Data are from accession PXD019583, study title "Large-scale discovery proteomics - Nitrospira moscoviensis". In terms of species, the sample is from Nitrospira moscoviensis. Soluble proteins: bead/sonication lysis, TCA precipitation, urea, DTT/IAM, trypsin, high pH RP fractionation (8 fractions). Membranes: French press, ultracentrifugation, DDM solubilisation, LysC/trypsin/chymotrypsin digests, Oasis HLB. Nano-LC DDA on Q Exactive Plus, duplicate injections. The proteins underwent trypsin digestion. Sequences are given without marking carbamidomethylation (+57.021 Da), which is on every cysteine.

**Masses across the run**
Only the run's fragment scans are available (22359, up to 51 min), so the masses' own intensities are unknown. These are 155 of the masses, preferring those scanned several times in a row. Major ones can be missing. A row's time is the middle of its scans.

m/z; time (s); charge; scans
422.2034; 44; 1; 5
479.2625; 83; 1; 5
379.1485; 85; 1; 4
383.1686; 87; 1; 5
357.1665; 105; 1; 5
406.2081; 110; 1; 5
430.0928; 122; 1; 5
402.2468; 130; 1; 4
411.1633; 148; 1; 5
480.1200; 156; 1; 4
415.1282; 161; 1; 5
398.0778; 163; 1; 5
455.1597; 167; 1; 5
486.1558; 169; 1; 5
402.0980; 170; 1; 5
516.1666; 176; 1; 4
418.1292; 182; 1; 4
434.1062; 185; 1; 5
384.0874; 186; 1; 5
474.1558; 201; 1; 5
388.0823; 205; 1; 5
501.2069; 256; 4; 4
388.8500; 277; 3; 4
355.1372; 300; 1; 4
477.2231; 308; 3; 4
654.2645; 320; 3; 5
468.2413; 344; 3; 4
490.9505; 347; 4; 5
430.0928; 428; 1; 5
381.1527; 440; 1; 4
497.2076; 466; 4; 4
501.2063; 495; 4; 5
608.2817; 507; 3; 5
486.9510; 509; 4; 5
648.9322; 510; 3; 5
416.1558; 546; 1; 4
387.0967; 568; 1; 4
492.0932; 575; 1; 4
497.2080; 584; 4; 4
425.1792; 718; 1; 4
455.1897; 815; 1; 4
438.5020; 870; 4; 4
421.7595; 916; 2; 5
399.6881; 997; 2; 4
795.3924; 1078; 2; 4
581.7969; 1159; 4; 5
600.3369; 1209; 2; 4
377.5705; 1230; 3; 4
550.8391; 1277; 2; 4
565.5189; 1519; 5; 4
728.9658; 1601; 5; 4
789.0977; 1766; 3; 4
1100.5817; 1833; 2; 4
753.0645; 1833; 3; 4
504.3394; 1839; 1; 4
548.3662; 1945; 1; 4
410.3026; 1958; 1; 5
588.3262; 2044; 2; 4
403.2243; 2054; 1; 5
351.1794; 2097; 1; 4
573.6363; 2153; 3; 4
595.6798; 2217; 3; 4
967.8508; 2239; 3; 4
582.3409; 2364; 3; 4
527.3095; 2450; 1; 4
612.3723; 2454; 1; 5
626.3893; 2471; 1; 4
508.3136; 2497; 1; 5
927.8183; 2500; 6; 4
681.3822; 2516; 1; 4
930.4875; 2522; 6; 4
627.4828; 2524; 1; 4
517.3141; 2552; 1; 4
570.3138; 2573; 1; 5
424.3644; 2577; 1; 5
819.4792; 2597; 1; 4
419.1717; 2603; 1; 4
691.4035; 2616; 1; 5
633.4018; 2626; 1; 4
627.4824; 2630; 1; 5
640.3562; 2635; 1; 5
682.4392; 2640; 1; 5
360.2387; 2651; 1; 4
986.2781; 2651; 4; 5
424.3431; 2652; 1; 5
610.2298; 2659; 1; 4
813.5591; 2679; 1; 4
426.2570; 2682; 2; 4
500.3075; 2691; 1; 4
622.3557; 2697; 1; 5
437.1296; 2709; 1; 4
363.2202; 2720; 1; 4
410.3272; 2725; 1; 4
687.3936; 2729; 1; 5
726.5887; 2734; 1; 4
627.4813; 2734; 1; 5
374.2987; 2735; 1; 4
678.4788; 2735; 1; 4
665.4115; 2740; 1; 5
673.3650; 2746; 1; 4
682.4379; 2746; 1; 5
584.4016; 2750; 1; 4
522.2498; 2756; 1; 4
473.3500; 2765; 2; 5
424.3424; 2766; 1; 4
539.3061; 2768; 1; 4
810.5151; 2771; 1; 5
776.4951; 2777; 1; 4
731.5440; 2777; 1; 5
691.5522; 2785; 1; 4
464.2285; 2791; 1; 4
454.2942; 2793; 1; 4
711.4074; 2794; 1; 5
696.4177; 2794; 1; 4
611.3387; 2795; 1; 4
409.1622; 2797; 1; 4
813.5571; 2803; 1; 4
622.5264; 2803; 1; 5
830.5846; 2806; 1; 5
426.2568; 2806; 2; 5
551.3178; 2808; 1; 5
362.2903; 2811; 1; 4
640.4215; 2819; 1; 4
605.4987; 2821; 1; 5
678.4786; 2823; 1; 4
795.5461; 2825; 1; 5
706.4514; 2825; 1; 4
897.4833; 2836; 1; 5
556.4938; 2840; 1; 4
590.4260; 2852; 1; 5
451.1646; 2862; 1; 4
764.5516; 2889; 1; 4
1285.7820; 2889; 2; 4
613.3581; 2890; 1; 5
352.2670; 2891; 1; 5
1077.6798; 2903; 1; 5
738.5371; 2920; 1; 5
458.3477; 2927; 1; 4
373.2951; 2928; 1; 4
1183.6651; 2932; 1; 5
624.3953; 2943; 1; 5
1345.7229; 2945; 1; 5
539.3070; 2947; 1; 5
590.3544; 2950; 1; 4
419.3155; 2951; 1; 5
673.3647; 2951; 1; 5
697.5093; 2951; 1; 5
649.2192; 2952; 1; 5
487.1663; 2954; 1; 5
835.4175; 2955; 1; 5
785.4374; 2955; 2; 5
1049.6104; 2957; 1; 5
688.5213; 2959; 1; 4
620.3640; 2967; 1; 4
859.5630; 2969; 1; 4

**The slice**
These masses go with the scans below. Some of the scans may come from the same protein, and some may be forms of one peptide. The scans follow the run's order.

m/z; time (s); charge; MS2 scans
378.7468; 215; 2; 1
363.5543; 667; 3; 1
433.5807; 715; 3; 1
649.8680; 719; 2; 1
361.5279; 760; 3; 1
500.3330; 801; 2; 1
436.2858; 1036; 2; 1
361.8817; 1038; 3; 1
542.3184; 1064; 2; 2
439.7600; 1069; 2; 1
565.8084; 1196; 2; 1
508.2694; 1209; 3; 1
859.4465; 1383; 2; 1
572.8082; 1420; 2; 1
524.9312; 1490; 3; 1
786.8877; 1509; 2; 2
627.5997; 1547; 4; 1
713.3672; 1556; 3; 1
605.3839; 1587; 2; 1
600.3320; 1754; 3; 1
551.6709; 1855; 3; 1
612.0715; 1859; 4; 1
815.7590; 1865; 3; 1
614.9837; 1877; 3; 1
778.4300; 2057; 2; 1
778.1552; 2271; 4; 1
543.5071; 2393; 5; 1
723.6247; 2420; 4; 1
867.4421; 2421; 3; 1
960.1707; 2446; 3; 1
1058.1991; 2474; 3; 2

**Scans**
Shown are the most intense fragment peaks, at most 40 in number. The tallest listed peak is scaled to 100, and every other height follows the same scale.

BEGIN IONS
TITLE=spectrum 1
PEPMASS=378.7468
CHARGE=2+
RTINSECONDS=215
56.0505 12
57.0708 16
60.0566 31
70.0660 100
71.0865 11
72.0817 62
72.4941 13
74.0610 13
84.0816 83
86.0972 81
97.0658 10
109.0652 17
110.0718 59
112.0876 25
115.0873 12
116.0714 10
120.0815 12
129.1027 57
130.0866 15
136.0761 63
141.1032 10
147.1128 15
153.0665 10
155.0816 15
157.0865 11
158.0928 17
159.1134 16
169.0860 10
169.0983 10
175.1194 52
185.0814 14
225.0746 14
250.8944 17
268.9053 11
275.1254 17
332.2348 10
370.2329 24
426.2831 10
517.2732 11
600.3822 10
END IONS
What each peak is: 175.1194: y1 | 600.3822: y6 | 426.2831: b4 | 158.0928: y1-NH3 | 370.2329: prec-NH3^2 | 72.0817: imm. V | 112.0876: imm. R-NH3
Match: RAVVVGR
Confidence: 90%
From: Bifunctional protein FolD (folD, A0A0K2G8C4)

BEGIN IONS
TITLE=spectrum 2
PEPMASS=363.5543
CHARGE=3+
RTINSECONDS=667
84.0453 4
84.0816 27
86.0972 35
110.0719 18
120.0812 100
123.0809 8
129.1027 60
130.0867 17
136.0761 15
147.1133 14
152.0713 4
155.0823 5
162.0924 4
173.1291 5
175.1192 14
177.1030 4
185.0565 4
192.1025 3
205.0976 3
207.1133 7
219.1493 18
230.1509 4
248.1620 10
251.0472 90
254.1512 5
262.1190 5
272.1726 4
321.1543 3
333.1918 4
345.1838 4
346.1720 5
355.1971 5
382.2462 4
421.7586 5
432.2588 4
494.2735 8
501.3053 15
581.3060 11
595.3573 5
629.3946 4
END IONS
What each peak is: 147.1133: y1 | 248.1620: y2 | 501.3053: y5 | 629.3946: y6 | 421.7586: y9^2 | 129.1027: y1-H2O | 130.0867: y1-NH3 | 230.1509: y2-H2O | 219.1493: a2 | 254.1512: internal PGV | 262.1190: internal FGG | 355.1971: internal PGVT | 382.2462: internal GVKP | 84.0816: imm. K-NH3 | 120.0812: imm. F
Match: VFGGVKPGVTK
Confidence: 99%
From: Multidrug efflux system protein (NITMOv2_0022, A0A0K2G680)

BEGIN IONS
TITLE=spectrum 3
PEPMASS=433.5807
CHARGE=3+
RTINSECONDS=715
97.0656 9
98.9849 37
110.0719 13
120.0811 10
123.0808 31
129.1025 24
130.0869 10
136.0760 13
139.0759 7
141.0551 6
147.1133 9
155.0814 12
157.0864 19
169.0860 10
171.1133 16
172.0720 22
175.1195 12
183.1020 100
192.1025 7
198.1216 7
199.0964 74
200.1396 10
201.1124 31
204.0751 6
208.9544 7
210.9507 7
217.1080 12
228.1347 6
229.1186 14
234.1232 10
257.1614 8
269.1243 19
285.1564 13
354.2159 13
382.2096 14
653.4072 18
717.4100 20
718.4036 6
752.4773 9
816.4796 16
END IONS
What each peak is: 147.1133: y1 | 717.4100: y6 | 816.4796: y7 | 129.1025: y1-H2O | 130.0869: y1-NH3 | 653.4072: y6-CH4SO | 752.4773: y7-CH4SO | 171.1133: a2 | 228.1347: a3
Match: TPGNIVAVRPM[Oxidation]K
Confidence: 90%
From: Cell shape-determining protein MreB (mreB, A0A0K2G8L5)

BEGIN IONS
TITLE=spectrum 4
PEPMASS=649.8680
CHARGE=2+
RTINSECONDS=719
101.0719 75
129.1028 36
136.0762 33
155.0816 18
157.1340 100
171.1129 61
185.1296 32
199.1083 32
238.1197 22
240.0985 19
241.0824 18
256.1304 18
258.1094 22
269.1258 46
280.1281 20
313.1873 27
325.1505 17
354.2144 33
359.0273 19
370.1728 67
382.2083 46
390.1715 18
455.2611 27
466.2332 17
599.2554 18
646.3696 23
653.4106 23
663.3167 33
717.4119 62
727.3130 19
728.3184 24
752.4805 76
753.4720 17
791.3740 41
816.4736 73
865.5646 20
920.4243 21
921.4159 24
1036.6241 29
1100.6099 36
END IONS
What each peak is: 646.3696: y5 | 717.4119: y6 | 816.4736: y7 | 1100.6099: y10 | 199.1083: b2 | 256.1304: b3 | 370.1728: b4 | 129.1028: y1-H2O | 653.4106: y6-CH4SO | 752.4805: y7-CH4SO | 865.5646: y8-CH4SO | 1036.6241: y10-CH4SO | 238.1197: b3-H2O | 466.2332: b5-NH3 | 171.1129: a2 | 269.1258: internal PGN | 382.2083: internal PGNI
Match: TPGNIVAVRPM[Oxidation]K
Confidence: 99%
From: Cell shape-determining protein MreB (mreB, A0A0K2G8L5)

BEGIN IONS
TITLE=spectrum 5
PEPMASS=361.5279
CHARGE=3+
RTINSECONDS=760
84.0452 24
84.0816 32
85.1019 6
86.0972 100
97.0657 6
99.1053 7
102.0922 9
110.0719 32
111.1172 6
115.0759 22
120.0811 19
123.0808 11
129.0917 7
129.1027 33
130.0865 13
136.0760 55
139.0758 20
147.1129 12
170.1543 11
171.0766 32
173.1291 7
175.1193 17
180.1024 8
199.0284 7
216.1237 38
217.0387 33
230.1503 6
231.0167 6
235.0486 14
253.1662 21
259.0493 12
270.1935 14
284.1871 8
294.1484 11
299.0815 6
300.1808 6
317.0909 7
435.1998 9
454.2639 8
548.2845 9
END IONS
What each peak is: 147.1129: y1 | 294.1484: y2 | 270.1935: b2 | 548.2845: b4 | 129.1027: y1-H2O | 130.0865: y1-NH3 | 230.1503: y2-CH4SO | 253.1662: b2-NH3 | 435.1998: internal RYD | 84.0452: imm. Q-NH3 | 84.0816: imm. K-NH3 | 86.0972: imm. L/I | 136.0760: imm. Y
Match: LRYDQLM[Oxidation]K
Confidence: 99%
From: NADH-quinone oxidoreductase subunit H (nuoH, A0A0K2G7P7)

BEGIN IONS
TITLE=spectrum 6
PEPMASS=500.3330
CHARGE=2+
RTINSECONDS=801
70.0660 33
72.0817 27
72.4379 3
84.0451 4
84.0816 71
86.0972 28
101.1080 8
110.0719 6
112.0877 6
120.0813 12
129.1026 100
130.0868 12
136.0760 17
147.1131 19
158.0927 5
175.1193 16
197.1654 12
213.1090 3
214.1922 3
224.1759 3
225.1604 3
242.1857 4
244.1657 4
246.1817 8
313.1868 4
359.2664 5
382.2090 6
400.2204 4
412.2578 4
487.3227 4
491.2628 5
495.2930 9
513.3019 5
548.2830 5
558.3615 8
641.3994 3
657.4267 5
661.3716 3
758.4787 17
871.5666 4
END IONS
What each peak is: 147.1131: y1 | 246.1817: y2 | 359.2664: y3 | 487.3227: y5 | 244.1657: y5^2 | 558.3615: y6 | 657.4267: y7 | 758.4787: y8 | 871.5666: y9 | 242.1857: b2 | 641.3994: b7 | 129.1026: y1-H2O | 130.0868: y1-NH3 | 224.1759: b2-H2O | 225.1604: b2-NH3 | 101.1080: a1 | 214.1922: a2 | 313.1868: internal AGAL | 72.0817: imm. V | 84.0816: imm. K-NH3 | 86.0972: imm. L/I
Match: KITVAGALVK
Confidence: 99%
From: Small ribosomal subunit protein uS4 (rpsD, A0A0K2G9P3)

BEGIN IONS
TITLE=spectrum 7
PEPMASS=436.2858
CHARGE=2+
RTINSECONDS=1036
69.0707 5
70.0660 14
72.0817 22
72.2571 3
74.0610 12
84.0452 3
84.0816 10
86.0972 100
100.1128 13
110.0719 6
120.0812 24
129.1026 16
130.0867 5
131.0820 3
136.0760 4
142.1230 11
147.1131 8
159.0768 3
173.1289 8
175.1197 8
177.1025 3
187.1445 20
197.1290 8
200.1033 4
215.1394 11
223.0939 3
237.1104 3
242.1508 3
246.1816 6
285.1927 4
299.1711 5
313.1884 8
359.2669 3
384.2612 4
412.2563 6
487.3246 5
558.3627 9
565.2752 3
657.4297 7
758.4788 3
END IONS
Against scan 6, the neutral mass is about 128.09 Da lighter. The peaks in common include that scan's y1, y2, y3, y5, y6, y7 and y8.
What each peak is: 147.1131: y1 | 246.1816: y2 | 359.2669: y3 | 487.3246: y5 | 558.3627: y6 | 657.4297: y7 | 758.4788: y8 | 215.1394: b2 | 129.1026: y1-H2O | 130.0867: y1-NH3 | 197.1290: b2-H2O | 187.1445: a2 | 200.1033: internal AGA | 242.1508: internal GAL | 299.1711: internal VAGA | 313.1884: internal AGAL | 72.0817: imm. V | 74.0610: imm. T | 84.0816: imm. K-NH3 | 86.0972: imm. L/I
Match: ITVAGALVK
Confidence: 99%
From: Small ribosomal subunit protein uS4 (rpsD, A0A0K2G9P3)

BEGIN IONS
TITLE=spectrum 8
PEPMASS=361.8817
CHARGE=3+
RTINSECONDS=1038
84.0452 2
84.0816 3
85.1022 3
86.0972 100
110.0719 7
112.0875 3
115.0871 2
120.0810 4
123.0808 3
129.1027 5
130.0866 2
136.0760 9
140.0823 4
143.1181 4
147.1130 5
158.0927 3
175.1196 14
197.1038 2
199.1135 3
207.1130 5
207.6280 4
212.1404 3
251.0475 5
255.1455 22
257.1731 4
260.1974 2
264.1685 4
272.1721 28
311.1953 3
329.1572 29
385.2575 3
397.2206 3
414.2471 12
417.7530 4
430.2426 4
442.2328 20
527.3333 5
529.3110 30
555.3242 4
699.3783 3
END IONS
What each peak is: 175.1196: y1 | 272.1721: y2 | 385.2575: y3 | 529.3110: y5 | 329.1572: b3 | 555.3242: b5 | 699.3783: b7 | 158.0927: y1-NH3 | 255.1455: y2-NH3 | 197.1038: b2-NH3 | 527.3333: a5 | 86.0972: imm. L/I | 112.0875: imm. R-NH3
Match: GRDLISGIPR
Confidence: 99%
From: Cell shape-determining protein MreB (mreB, A0A0K2G8L5)

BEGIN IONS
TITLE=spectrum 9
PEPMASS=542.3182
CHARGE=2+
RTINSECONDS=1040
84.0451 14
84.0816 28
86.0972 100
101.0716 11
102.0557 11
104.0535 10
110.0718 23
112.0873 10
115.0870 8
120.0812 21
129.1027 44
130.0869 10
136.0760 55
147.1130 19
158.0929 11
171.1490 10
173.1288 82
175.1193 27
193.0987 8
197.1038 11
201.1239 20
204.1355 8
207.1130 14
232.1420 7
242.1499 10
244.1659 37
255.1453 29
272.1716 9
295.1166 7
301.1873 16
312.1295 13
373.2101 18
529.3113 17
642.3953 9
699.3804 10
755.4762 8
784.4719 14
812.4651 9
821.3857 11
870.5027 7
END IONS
The same neutral mass as scan 8, in a different charge state and at about the same time. Recurring here: scan 8's b7, y1, y2 and y5.
What each peak is: 175.1193: y1 | 272.1716: y2 | 529.3113: y5 | 642.3953: y6 | 755.4762: y7 | 870.5027: y8 | 699.3804: b7 | 812.4651: b8 | 158.0929: y1-NH3 | 255.1453: y2-NH3 | 197.1038: b2-NH3 | 312.1295: b3-NH3 | 784.4719: a8 | 86.0972: imm. L/I | 112.0873: imm. R-NH3
Match: GRDLISGIPR
Confidence: 99%
From: Cell shape-determining protein MreB (mreB, A0A0K2G8L5)

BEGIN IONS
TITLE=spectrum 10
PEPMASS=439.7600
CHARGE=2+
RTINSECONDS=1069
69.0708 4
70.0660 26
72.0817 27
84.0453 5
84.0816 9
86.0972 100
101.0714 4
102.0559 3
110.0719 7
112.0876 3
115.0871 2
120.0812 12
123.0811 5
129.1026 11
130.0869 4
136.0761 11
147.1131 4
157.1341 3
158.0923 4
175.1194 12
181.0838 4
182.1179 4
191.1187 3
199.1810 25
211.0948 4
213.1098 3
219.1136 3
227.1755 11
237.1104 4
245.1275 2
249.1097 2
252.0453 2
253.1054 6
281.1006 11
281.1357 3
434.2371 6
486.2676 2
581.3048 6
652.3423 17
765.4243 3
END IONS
What each peak is: 175.1194: y1 | 434.2371: y4 | 581.3048: y5 | 652.3423: y6 | 765.4243: y7 | 227.1755: b2 | 158.0923: y1-NH3 | 245.1275: y2-NH3 | 199.1810: a2 | 191.1187: internal AF-CO | 219.1136: internal AF | 86.0972: imm. L/I | 112.0876: imm. R-NH3 | 120.0812: imm. F
Match: ILAFATSR
Confidence: 99%
From: Putative RNA polymerase sigma factor (NITMOv2_1059, A0A0K2G976)

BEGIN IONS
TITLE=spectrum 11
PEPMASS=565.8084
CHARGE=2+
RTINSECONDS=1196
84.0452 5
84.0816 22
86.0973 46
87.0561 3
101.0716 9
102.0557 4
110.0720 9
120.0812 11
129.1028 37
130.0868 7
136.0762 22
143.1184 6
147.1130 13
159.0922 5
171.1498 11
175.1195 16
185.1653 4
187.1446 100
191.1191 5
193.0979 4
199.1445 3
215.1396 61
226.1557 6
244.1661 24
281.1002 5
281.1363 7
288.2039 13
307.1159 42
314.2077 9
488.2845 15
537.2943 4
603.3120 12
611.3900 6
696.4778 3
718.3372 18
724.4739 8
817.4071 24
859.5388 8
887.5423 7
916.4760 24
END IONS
What each peak is: 175.1195: y1 | 288.2039: y2 | 488.2845: y4 | 603.3120: y5 | 718.3372: y6 | 817.4071: y7 | 916.4760: y8 | 215.1396: b2 | 314.2077: b3 | 187.1446: a2 | 171.1498: internal VV-CO | 199.1445: internal VV | 84.0452: imm. E-H2O | 86.0973: imm. L/I | 102.0557: imm. E
Match: TLVVDDAEIR
Confidence: 99%
From: Cell shape-determining protein MreB (mreB, A0A0K2G8L5)

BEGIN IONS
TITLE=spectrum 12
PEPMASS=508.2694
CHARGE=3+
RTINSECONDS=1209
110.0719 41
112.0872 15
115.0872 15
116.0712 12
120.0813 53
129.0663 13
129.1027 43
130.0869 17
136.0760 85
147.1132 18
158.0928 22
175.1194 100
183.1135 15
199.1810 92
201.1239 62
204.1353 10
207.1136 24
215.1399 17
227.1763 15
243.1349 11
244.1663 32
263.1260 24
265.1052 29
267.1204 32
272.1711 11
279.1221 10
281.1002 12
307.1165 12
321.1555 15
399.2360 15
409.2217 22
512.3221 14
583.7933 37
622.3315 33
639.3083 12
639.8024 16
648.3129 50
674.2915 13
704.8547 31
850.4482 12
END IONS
What each peak is: 175.1194: y1 | 409.2217: y3 | 622.3315: y5 | 850.4482: y7 | 583.7933: y9^2 | 648.3129: y10^2 | 704.8547: y11^2 | 227.1763: b2 | 158.0928: y1-NH3 | 321.1555: y2-NH3 | 639.3083: y10-H2O^2 | 639.8024: y10-NH3^2 | 199.1810: a2 | 215.1399: internal LE-CO | 243.1349: internal LE | 112.0872: imm. R-NH3 | 136.0760: imm. Y
Match: LLECRLDNVAYR selected as M+1
Confidence: 99%
From: Small ribosomal subunit protein uS4 (rpsD, A0A0K2G9P3)

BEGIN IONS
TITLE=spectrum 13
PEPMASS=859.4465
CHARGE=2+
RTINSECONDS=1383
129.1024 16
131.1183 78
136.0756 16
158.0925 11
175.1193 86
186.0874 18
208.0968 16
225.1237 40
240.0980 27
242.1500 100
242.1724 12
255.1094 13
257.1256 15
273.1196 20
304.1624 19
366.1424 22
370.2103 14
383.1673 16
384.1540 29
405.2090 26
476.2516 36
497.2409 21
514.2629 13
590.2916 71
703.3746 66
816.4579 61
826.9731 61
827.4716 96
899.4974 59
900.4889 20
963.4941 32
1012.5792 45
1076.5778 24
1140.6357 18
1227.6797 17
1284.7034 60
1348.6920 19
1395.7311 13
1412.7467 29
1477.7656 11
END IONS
What each peak is: 175.1193: y1 | 304.1624: y2 | 405.2090: y3 | 476.2516: y4 | 590.2916: y5 | 703.3746: y6 | 816.4579: y7 | 963.4941: y8 | 1076.5778: y9 | 1348.6920: y12 | 242.1500: b2 | 370.2103: b3 | 514.2629: b5 | 158.0925: y1-NH3 | 899.4974: y8-CH4SO | 1012.5792: y9-CH4SO | 1140.6357: y10-CH4SO | 1227.6797: y11-CH4SO | 1412.7467: y13-CH4SO | 225.1237: b2-NH3 | 497.2409: b5-NH3 | 186.0874: internal QG | 255.1094: internal QGS-H2O | 257.1256: internal QQ | 273.1196: internal QGS
Match: LQQGSQLM[Oxidation]ILNATER
Confidence: 90%
From: Lipoprotein (NITMOv2_2123, A0A0K2GC59)

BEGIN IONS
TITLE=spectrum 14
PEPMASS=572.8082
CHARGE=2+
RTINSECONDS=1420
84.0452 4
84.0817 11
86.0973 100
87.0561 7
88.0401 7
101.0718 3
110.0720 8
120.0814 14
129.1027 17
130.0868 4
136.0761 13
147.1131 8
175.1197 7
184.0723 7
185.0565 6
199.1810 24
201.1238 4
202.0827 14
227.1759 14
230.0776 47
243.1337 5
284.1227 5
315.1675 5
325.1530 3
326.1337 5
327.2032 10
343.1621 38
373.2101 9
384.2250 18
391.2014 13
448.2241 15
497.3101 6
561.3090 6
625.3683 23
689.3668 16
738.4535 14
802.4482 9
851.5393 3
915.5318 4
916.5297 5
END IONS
What each peak is: 147.1131: y1 | 391.2014: y3 | 448.2241: y4 | 561.3090: y5 | 689.3668: y7 | 802.4482: y8 | 915.5318: y9 | 230.0776: b2 | 343.1621: b3 | 129.1027: y1-H2O | 130.0868: y1-NH3 | 327.2032: y3-CH4SO | 384.2250: y4-CH4SO | 497.3101: y5-CH4SO | 625.3683: y7-CH4SO | 738.4535: y8-CH4SO | 851.5393: y9-CH4SO | 325.1530: b3-H2O | 326.1337: b3-NH3 | 87.0561: a1 | 202.0827: a2 | 315.1675: a3 | 199.1810: internal LL-CO | 227.1759: internal LL | 84.0817: imm. K-NH3 | 86.0973: imm. L/I | 88.0401: imm. D
Match: NDLLGALGPM[Oxidation]K
Confidence: 99%
From: Hemoglobin-like protein HbN (Modular protein) (Modular protein) (NITMOv2_4131, A0A0K2GHS1) (or a close relative)

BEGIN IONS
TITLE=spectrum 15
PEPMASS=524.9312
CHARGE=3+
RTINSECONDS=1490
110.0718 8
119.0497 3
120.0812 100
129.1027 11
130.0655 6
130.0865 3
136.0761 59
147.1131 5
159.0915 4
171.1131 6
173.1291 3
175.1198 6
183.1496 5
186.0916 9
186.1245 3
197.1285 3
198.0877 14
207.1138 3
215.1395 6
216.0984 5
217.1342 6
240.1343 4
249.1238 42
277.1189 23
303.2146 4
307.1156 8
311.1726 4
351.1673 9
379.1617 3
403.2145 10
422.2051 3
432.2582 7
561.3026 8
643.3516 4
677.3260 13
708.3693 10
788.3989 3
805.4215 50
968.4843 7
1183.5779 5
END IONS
What each peak is: 147.1131: y1 | 303.2146: y2 | 432.2582: y3 | 561.3026: y4 | 708.3693: y5 | 805.4215: y6 | 403.2145: y6^2 | 968.4843: y7 | 1183.5779: y10 | 277.1189: b2 | 129.1027: y1-H2O | 130.0865: y1-NH3 | 788.3989: y6-NH3 | 249.1238: a2 | 171.1131: internal IG | 198.0877: internal GSA-H2O | 216.0984: internal GSA | 379.1617: internal GSAY | 120.0812: imm. F | 136.0761: imm. Y
Match: FEIGSAYPFEERK
Confidence: 99%
From: Cell shape-determining protein MreB (mreB, A0A0K2G8L5)

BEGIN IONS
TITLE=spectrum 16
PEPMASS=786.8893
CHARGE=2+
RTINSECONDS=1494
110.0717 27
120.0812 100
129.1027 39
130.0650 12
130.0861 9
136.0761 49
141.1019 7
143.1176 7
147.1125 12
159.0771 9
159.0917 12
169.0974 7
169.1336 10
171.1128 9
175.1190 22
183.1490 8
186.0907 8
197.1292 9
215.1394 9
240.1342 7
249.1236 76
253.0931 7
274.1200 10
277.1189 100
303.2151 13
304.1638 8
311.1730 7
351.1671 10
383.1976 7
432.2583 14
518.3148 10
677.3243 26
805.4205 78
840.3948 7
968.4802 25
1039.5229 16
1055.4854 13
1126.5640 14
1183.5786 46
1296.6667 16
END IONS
Same neutral mass as scan 15, in a different charge state and at about the same time. The peaks in common include that scan's b2, y1, y2, y3, y6, y7 and y10.
What each peak is: 147.1125: y1 | 303.2151: y2 | 432.2583: y3 | 805.4205: y6 | 968.4802: y7 | 1039.5229: y8 | 1126.5640: y9 | 1183.5786: y10 | 1296.6667: y11 | 277.1189: b2 | 129.1027: y1-H2O | 130.0861: y1-NH3 | 249.1236: a2 | 143.1176: internal IG-CO | 159.0771: internal SA | 171.1128: internal IG | 120.0812: imm. F | 136.0761: imm. Y
Match: FEIGSAYPFEERK
Confidence: 99%
From: Cell shape-determining protein MreB (mreB, A0A0K2G8L5)

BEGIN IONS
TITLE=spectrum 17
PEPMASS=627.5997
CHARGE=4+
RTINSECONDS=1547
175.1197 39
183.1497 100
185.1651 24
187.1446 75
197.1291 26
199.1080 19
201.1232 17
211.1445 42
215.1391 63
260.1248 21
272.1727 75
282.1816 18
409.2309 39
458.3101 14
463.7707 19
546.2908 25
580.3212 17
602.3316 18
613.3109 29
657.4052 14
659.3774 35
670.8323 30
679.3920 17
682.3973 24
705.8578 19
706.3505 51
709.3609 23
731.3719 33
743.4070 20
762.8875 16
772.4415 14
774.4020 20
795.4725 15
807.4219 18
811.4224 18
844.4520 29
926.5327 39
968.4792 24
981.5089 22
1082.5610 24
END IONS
What each peak is: 175.1197: y1 | 272.1727: y2 | 602.3316: y6 | 731.3719: y7 | 844.4520: y8 | 981.5089: y9 | 1082.5610: y10 | 709.3609: y13^2 | 807.4219: y15^2 | 682.3973: b7 | 795.4725: b8 | 260.1248: internal TGT
Match: IKTPGGQLVPVSTFTHIETGTAPR
Confidence: 90%
From: Multidrug efflux system protein (NITMOv2_0022, A0A0K2G680)

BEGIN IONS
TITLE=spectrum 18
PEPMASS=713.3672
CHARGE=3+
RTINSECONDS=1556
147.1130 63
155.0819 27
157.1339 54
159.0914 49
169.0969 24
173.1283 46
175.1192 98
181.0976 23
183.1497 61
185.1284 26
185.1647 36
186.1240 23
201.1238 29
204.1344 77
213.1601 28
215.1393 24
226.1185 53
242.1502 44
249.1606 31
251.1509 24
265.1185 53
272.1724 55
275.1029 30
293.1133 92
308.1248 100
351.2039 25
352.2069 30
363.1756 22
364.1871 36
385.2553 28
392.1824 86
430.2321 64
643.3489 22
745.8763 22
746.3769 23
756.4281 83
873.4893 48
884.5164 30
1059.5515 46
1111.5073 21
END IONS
What each peak is: nothing assigned
Match: unknown

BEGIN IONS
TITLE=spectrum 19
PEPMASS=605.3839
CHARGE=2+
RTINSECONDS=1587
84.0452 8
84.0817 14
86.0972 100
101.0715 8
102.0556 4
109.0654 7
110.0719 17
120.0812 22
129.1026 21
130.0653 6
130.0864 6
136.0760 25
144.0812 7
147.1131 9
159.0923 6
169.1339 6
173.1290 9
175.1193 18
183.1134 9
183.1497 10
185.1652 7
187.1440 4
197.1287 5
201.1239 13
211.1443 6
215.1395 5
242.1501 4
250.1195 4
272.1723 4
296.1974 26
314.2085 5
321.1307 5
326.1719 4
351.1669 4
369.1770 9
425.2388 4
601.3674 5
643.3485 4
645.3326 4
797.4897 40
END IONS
What each peak is: 175.1193: y1 | 601.3674: y5 | 797.4897: y7 | 201.1239: b2 | 314.2085: b3 | 183.1134: b2-H2O | 296.1974: b3-H2O | 173.1290: a2 | 169.1339: internal VP-CO | 187.1440: internal TI-CO | 197.1287: internal VP | 215.1395: internal TI | 326.1719: internal PVE | 425.2388: internal VPVE | 84.0452: imm. E-H2O | 86.0972: imm. L/I | 102.0556: imm. E
Match: VTIVPVEVVVR
Confidence: 99%
From: Phosphoribosylaminoimidazole-succinocarboxamide synthase (purC, A0A0K2G9W0)

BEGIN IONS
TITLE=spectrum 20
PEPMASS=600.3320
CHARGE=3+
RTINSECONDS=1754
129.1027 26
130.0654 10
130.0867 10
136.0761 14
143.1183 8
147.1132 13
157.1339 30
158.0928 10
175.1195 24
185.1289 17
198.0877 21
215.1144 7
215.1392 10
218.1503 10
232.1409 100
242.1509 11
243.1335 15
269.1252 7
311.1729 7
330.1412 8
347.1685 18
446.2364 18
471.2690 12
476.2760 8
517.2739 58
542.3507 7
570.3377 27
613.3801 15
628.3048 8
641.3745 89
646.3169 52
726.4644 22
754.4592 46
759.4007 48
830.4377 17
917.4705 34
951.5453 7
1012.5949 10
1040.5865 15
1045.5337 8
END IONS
What each peak is: 175.1195: y1 | 232.1409: y2 | 347.1685: y3 | 446.2364: y4 | 517.2739: y5 | 646.3169: y6 | 759.4007: y7 | 830.4377: y8 | 917.4705: y9 | 1045.5337: y10 | 471.2690: b4 | 570.3377: b5 | 641.3745: b6 | 754.4592: b7 | 1040.5865: b10 | 158.0928: y1-NH3 | 215.1144: y2-NH3 | 330.1412: y3-NH3 | 628.3048: y6-H2O | 951.5453: b9-H2O | 476.2760: b9-H2O^2 | 613.3801: a6 | 726.4644: a7 | 1012.5949: a10 | 157.1339: internal AI-CO | 185.1289: internal AI | 215.1392: internal LE-CO | 242.1509: internal IQ | 243.1335: internal LE
Match: SRNLVAIQSALEAVDGR
Confidence: 99%
From: Small ribosomal subunit protein uS4 (rpsD, A0A0K2G9P3)

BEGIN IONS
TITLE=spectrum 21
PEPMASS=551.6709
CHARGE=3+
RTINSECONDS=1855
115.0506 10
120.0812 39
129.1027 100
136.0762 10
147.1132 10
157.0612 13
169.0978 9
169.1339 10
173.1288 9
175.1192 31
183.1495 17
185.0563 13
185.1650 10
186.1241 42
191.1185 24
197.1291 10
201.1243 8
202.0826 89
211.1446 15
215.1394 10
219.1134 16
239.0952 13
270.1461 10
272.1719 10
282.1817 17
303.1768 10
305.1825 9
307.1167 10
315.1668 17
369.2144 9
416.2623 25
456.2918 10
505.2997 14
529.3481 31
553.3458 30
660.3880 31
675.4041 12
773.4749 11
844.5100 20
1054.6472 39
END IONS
What each peak is: 175.1192: y1 | 303.1768: y2 | 416.2623: y3 | 529.3481: y4 | 660.3880: y5 | 773.4749: y6 | 844.5100: y7 | 1054.6472: y9 | 202.0826: b2 | 315.1668: b3 | 185.0563: b2-NH3 | 282.1817: internal PLA
Match: SNIVGKPLALMLLQR
Confidence: 99%
From: Bifunctional protein FolD (folD, A0A0K2G8C4)

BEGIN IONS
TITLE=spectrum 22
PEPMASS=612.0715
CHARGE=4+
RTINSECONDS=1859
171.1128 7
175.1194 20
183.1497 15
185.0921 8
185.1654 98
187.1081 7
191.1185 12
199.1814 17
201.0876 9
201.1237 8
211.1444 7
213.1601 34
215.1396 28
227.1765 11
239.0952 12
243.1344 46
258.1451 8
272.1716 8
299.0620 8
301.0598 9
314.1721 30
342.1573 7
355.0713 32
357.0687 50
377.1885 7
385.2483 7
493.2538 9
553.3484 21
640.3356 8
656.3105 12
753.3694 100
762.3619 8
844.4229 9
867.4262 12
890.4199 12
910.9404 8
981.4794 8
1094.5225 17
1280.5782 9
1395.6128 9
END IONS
What each peak is: 175.1194: y1 | 493.2538: y4 | 656.3105: y5 | 753.3694: y6 | 377.1885: y6^2 | 1094.5225: y9 | 1280.5782: y11 | 1395.6128: y12 | 762.3619: y13^2 | 867.4262: y15^2 | 910.9404: y16^2 | 213.1601: b2 | 185.1654: a2 | 171.1128: internal AV | 183.1497: internal PL-CO | 185.0921: internal SP | 187.1081: internal VS | 199.1814: internal IL-CO | 201.0876: internal EA | 211.1444: internal PL | 215.1396: internal LE-CO | 227.1765: internal IL | 243.1344: internal LE | 258.1451: internal AVS | 314.1721: internal LEA | 342.1573: internal GFH | 640.3356: internal PLKDAD
Match: VILEAVSPLKDADGFHPYNFGR
Confidence: 99%
From: Bifunctional protein FolD (folD, A0A0K2G8C4)

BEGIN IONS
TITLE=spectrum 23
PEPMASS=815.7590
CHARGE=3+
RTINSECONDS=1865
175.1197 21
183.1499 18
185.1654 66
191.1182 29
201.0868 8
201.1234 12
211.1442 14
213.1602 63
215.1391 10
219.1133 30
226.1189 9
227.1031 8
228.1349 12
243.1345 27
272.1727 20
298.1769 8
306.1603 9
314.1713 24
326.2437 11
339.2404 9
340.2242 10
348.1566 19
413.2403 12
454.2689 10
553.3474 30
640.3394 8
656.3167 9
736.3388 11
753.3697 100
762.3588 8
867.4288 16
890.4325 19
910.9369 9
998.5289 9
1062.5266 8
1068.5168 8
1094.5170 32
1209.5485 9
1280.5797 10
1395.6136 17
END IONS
Same neutral mass as scan 22, at another charge and at about the same time. Shared peaks include that scan's y5, y6, y9, y11, y12, y13^2, y15^2 and y16^2.
What each peak is: 175.1197: y1 | 656.3167: y5 | 753.3697: y6 | 890.4325: y7 | 1094.5170: y9 | 1209.5485: y10 | 1280.5797: y11 | 1395.6136: y12 | 762.3588: y13^2 | 867.4288: y15^2 | 910.9369: y16^2 | 213.1602: b2 | 326.2437: b3 | 736.3388: y6-NH3 | 185.1654: a2 | 183.1499: internal PL-CO | 201.0868: internal EA | 211.1442: internal PL | 215.1391: internal LE-CO | 243.1345: internal LE | 298.1769: internal SPL | 314.1713: internal LEA | 339.2404: internal PLK | 413.2403: internal LEAV | 454.2689: internal PLKD
Match: VILEAVSPLKDADGFHPYNFGR
Confidence: 99%
From: Bifunctional protein FolD (folD, A0A0K2G8C4)

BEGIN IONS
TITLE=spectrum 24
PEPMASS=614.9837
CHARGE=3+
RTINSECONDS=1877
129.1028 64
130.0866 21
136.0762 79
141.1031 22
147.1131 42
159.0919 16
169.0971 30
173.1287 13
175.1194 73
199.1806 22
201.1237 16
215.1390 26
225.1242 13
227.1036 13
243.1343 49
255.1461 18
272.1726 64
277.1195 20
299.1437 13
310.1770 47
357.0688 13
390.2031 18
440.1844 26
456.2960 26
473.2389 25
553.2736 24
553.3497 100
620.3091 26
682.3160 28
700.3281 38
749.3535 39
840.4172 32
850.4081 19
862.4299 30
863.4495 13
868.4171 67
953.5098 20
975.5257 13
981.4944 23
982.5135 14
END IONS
What each peak is: 147.1131: y1 | 310.1770: y2 | 473.2389: y3 | 620.3091: y4 | 749.3535: y5 | 862.4299: y6 | 975.5257: y7 | 700.3281: b6 | 868.4171: b8 | 981.4944: b9 | 129.1028: y1-H2O | 130.0866: y1-NH3 | 553.2736: b5-H2O | 682.3160: b6-H2O | 850.4081: b8-H2O | 840.4172: a8 | 953.5098: a9 | 141.1031: internal PA-CO | 169.0971: internal PA | 215.1390: internal IE-CO | 225.1242: internal IE-H2O | 227.1036: internal EP | 243.1343: internal IE | 277.1195: internal EF | 390.2031: internal IEF | 440.1844: internal EFY | 136.0762: imm. Y
Match: EGDRIEPAIIEFYYK
Confidence: 99%
From: Phosphoribosylaminoimidazole-succinocarboxamide synthase (purC, A0A0K2G9W0)

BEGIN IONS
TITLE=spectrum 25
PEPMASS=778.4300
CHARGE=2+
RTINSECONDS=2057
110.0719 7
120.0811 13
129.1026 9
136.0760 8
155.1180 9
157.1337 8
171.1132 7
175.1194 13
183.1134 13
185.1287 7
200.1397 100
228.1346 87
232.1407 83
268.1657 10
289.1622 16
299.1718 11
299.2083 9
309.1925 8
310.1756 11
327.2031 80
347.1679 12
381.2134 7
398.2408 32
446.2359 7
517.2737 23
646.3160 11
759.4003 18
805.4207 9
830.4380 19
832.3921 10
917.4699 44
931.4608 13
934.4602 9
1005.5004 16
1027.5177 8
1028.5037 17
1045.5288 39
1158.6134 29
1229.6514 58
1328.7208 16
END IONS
Relative to scan 20, the neutral mass is about 243.13 Da lighter. Shared peaks include that scan's y3, y4, y5, y6, y7, y8, y9 and y10. Shifted by that mass: that scan's b4 to 228.1346 (b2 here), b5 to 327.2031 (b3 here), b6 to 398.2408 (b4 here).
What each peak is: 175.1194: y1 | 232.1407: y2 | 347.1679: y3 | 446.2359: y4 | 517.2737: y5 | 646.3160: y6 | 759.4003: y7 | 830.4380: y8 | 917.4699: y9 | 1045.5288: y10 | 1158.6134: y11 | 1229.6514: y12 | 1328.7208: y13 | 228.1346: b2 | 327.2031: b3 | 398.2408: b4 | 1027.5177: y10-H2O | 1028.5037: y10-NH3 | 309.1925: b3-H2O | 310.1756: b3-NH3 | 381.2134: b4-NH3 | 200.1397: a2 | 299.2083: a3 | 157.1337: internal AI-CO | 171.1132: internal VA | 185.1287: internal AI
Match: NLVAIQSALEAVDGR
Confidence: 99%
From: Small ribosomal subunit protein uS4 (rpsD, A0A0K2G9P3)

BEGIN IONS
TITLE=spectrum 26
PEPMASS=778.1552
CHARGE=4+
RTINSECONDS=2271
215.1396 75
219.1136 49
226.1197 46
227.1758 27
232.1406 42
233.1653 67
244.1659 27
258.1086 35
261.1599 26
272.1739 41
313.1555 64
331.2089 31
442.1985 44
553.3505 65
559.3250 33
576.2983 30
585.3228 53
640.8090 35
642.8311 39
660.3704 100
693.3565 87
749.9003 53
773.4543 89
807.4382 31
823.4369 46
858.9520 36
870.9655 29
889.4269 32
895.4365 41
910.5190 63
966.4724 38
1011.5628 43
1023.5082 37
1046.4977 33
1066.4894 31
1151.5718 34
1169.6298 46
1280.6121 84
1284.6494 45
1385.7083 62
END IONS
What each peak is: 232.1406: y2 | 331.2089: y3 | 559.3250: y5 | 660.3704: y6 | 773.4543: y7 | 910.5190: y8 | 1011.5628: y9 | 1169.6298: y11 | 585.3228: y11^2 | 1284.6494: y12 | 642.8311: y12^2 | 1385.7083: y13 | 693.3565: y13^2 | 749.9003: y14^2 | 823.4369: y15^2 | 858.9520: y16^2 | 215.1396: b2 | 807.4382: b7 | 1023.5082: b9 | 1151.5718: b10 | 576.2983: b10^2 | 1280.6121: b11 | 640.8090: b11^2 | 219.1136: internal AF | 233.1653: internal FI-CO | 258.1086: internal EQ | 261.1599: internal FI
Match: LTLNDHISEQEIAFITDGTTHLTEVVGR
Confidence: 99%
From: Lipoprotein (NITMOv2_0245, A0A0K2G740)

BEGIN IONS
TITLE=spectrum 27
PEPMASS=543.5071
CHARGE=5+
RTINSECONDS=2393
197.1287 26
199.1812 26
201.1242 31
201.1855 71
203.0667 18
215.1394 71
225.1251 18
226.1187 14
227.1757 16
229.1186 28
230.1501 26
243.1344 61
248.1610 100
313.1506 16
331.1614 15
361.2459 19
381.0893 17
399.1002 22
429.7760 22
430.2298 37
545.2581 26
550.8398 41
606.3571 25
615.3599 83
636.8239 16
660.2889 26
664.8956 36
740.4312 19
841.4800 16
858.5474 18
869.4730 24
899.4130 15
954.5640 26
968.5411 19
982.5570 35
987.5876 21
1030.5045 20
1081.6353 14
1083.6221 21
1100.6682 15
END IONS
What each peak is: nothing assigned
Match: unknown

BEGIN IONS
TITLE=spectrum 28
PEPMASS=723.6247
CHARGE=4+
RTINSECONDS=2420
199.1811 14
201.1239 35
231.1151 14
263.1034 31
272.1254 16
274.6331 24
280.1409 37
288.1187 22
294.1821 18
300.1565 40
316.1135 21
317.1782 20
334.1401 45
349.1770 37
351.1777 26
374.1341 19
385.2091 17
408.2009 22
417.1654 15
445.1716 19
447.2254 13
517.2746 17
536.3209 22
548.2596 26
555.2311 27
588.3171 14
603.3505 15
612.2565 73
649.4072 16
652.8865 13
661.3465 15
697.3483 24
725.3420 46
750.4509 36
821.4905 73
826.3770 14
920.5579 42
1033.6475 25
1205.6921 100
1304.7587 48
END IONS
What each peak is: 294.1821: y2 | 536.3209: y4 | 649.4072: y5 | 750.4509: y6 | 821.4905: y7 | 920.5579: y8 | 1033.6475: y9 | 1205.6921: y11 | 603.3505: y11^2 | 1304.7587: y12 | 652.8865: y12^2 | 280.1409: b3 | 351.1777: b4 | 408.2009: b5 | 555.2311: b6 | 612.2565: b7 | 725.3420: b8 | 548.2596: b7-CH4SO | 661.3465: b8-CH4SO | 697.3483: a8 | 263.1034: internal FD | 272.1254: internal VGD | 288.1187: internal TGE | 300.1565: internal DAL | 316.1135: internal GEE | 334.1401: internal FDA | 385.2091: internal LVGD | 417.1654: internal TGEE | 447.2254: internal FDAL
Match: AAHAGM[Oxidation]GITGEEFDALVGDLVATLNKFK
Confidence: 99%
From: Hemoglobin-like protein HbN (Modular protein) (Modular protein) (NITMOv2_4131, A0A0K2GHS1) (or a close relative)

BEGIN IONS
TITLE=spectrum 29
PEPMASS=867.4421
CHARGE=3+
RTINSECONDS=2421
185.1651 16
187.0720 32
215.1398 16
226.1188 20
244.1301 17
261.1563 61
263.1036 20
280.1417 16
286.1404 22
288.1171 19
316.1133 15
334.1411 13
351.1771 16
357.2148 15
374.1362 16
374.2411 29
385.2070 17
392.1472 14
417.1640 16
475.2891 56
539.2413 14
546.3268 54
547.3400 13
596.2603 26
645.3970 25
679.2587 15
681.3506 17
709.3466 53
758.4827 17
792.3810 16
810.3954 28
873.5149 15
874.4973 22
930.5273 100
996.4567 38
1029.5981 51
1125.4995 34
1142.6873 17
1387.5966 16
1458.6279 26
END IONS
What each peak is: 261.1563: y2 | 374.2411: y3 | 475.2891: y4 | 546.3268: y5 | 645.3970: y6 | 758.4827: y7 | 873.5149: y8 | 930.5273: y9 | 1029.5981: y10 | 1142.6873: y11 | 280.1417: b3 | 351.1771: b4 | 539.2413: b6 | 596.2603: b7 | 709.3466: b8 | 810.3954: b9 | 996.4567: b11 | 1125.4995: b12 | 1387.5966: b14 | 1458.6279: b15 | 244.1301: y2-NH3 | 357.2148: y3-NH3 | 792.3810: b9-H2O | 681.3506: a8 | 187.0720: internal GE | 215.1398: internal IT | 263.1036: internal FD | 286.1404: internal GDL | 316.1133: internal GEE | 334.1411: internal FDA | 374.1362: internal EFD-H2O | 385.2070: internal LVGD | 392.1472: internal EFD | 417.1640: internal TGEE
Match: AAHAGMGITGEEFDALVGDLVATLNK
Confidence: 99%
From: Hemoglobin-like protein HbN (Modular protein) (Modular protein) (NITMOv2_4131, A0A0K2GHS1) (or a close relative)

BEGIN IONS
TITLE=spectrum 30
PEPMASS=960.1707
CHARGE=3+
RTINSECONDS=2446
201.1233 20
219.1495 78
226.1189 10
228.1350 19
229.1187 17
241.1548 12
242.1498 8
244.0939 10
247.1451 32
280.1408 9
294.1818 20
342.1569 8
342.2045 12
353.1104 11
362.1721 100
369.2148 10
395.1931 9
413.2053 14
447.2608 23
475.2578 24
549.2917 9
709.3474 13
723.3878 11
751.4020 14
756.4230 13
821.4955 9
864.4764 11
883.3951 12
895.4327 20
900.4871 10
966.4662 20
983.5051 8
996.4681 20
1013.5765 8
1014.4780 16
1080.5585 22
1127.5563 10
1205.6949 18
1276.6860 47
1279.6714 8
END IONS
What each peak is: 294.1818: y2 | 821.4955: y7 | 1205.6949: y11 | 280.1408: b3 | 709.3474: b8 | 996.4681: b11
Match: AAHAGMGITGEEFDALVGDLVATLNKFK selected as M+3
Confidence: 60%
Also possible: other (40%)
From: Hemoglobin-like protein HbN (Modular protein) (Modular protein) (NITMOv2_4131, A0A0K2GHS1) (or a close relative), if the peptide is right

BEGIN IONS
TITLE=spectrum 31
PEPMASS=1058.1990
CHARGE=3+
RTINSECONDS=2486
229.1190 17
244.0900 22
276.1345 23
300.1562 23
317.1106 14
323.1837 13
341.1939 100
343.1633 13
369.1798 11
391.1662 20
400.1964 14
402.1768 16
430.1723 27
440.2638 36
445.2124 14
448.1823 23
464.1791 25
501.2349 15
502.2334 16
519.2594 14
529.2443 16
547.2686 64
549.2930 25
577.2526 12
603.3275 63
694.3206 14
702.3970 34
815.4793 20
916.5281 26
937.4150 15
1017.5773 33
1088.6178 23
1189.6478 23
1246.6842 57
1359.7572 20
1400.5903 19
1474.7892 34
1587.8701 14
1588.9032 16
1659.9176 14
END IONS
What each peak is: 341.1939: y3 | 440.2638: y4 | 603.3275: y5 | 702.3970: y6 | 815.4793: y7 | 916.5281: y8 | 1017.5773: y9 | 1088.6178: y10 | 1189.6478: y11 | 1246.6842: y12 | 1359.7572: y13 | 1474.7892: y14 | 1587.8701: y15 | 276.1345: b3 | 448.1823: b5 | 694.3206: b7 | 937.4150: b9 | 1400.5903: b13 | 323.1837: y3-H2O | 430.1723: b5-H2O | 529.2443: b6-H2O | 229.1190: internal DL | 300.1562: internal DLA | 317.1106: internal SND | 343.1633: internal NDL | 400.1964: internal YVH | 464.1791: internal FSND
Match: GFAGDVFGWFSNDLAIDLGTATTLVYVHGK selected as M+1
Confidence: 90%
Also possible: GFAGDVFGWFSN[Deamidated]DLAIDLGTATTLVYVHGK (10%)
The 1 Da shift has two readings: isotope or deamidation.
From: Cell shape-determining protein MreB (mreB, A0A0K2G8L5)

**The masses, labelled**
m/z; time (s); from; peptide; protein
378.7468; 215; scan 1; RAVVVGR; folD
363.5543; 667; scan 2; VFGGVKPGVTK; Multidrug efflux system protein (A0A0K2G680)
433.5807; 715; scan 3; TPGNIVAVRPM[Oxidation]K; mreB
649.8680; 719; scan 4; TPGNIVAVRPM[Oxidation]K; mreB
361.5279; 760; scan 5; LRYDQLM[Oxidation]K; nuoH
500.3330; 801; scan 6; KITVAGALVK; rpsD
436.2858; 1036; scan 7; ITVAGALVK; rpsD
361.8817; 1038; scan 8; GRDLISGIPR; mreB
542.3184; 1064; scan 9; GRDLISGIPR; mreB
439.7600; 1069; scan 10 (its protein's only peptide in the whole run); ILAFATSR; Putative RNA polymerase sigma factor (A0A0K2G976) (rests on one peptide)
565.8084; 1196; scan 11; TLVVDDAEIR; mreB
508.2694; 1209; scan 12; LLECRLDNVAYR selected as M+1; rpsD
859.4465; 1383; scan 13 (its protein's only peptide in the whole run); LQQGSQLM[Oxidation]ILNATER; Lipoprotein (A0A0K2GC59) (rests on one peptide)
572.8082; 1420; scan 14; NDLLGALGPM[Oxidation]K; Hemoglobin-like protein HbN (Modular protein) (Modular protein) (A0A0K2GHS1) (or a close relative)
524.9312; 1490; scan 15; FEIGSAYPFEERK; mreB
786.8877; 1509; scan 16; FEIGSAYPFEERK; mreB
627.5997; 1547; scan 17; IKTPGGQLVPVSTFTHIETGTAPR; Multidrug efflux system protein (A0A0K2G680)
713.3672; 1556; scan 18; unassigned; -
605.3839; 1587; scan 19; VTIVPVEVVVR; purC
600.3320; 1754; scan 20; SRNLVAIQSALEAVDGR; rpsD
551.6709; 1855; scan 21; SNIVGKPLALMLLQR; folD
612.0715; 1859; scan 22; VILEAVSPLKDADGFHPYNFGR; folD
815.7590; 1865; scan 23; VILEAVSPLKDADGFHPYNFGR; folD
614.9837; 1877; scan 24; EGDRIEPAIIEFYYK; purC
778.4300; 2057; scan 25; NLVAIQSALEAVDGR; rpsD
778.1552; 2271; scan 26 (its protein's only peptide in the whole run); LTLNDHISEQEIAFITDGTTHLTEVVGR; Lipoprotein (A0A0K2G740) (rests on one peptide)
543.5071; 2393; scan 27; unassigned; -
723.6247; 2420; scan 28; AAHAGM[Oxidation]GITGEEFDALVGDLVATLNKFK; Hemoglobin-like protein HbN (Modular protein) (Modular protein) (A0A0K2GHS1) (or a close relative)
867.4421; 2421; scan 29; AAHAGMGITGEEFDALVGDLVATLNK; Hemoglobin-like protein HbN (Modular protein) (Modular protein) (A0A0K2GHS1) (or a close relative)
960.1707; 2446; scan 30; AAHAGMGITGEEFDALVGDLVATLNKFK selected as M+3 (uncertain); Hemoglobin-like protein HbN (Modular protein) (Modular protein) (A0A0K2GHS1) (or a close relative), if the peptide is right
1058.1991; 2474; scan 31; GFAGDVFGWFSNDLAIDLGTATTLVYVHGK selected as M+1; mreB

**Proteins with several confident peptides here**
- Scans 1, 21, 22 and 23: 3 peptides of Bifunctional protein FolD (folD, A0A0K2G8C4). These scans cover residues 109-130 and 161-182 of its 286 residues.
- Scans 2 and 17: 2 peptides of Multidrug efflux system protein (NITMOv2_0022, A0A0K2G680). These scans cover residues 763-786 and 799-809 of its 1031 residues.
- Scans 3, 4, 8, 9, 11, 15, 16 and 31: 5 peptides of Cell shape-determining protein MreB (mreB, A0A0K2G8L5). These scans cover residues 2-31, 64-75, 217-229 and 235-254 of its 349 residues.
- Scans 6, 7, 12, 20 and 25: 5 peptides of Small ribosomal subunit protein uS4 (rpsD, A0A0K2G9P3). These scans cover residues 95-106, 131-140 and 151-167 of its 208 residues.
- Scans 14, 28 and 29: 3 peptides of Hemoglobin-like protein HbN (Modular protein) (Modular protein) (NITMOv2_4131, A0A0K2GHS1). These scans cover residues 101-128 and 135-145 of its 306 residues. Scan 30 may belong here too.
- Scans 19 and 24: 2 peptides of Phosphoribosylaminoimidazole-succinocarboxamide synthase (purC, A0A0K2G9W0). These scans cover residues 85-95 and 110-124 of its 235 residues.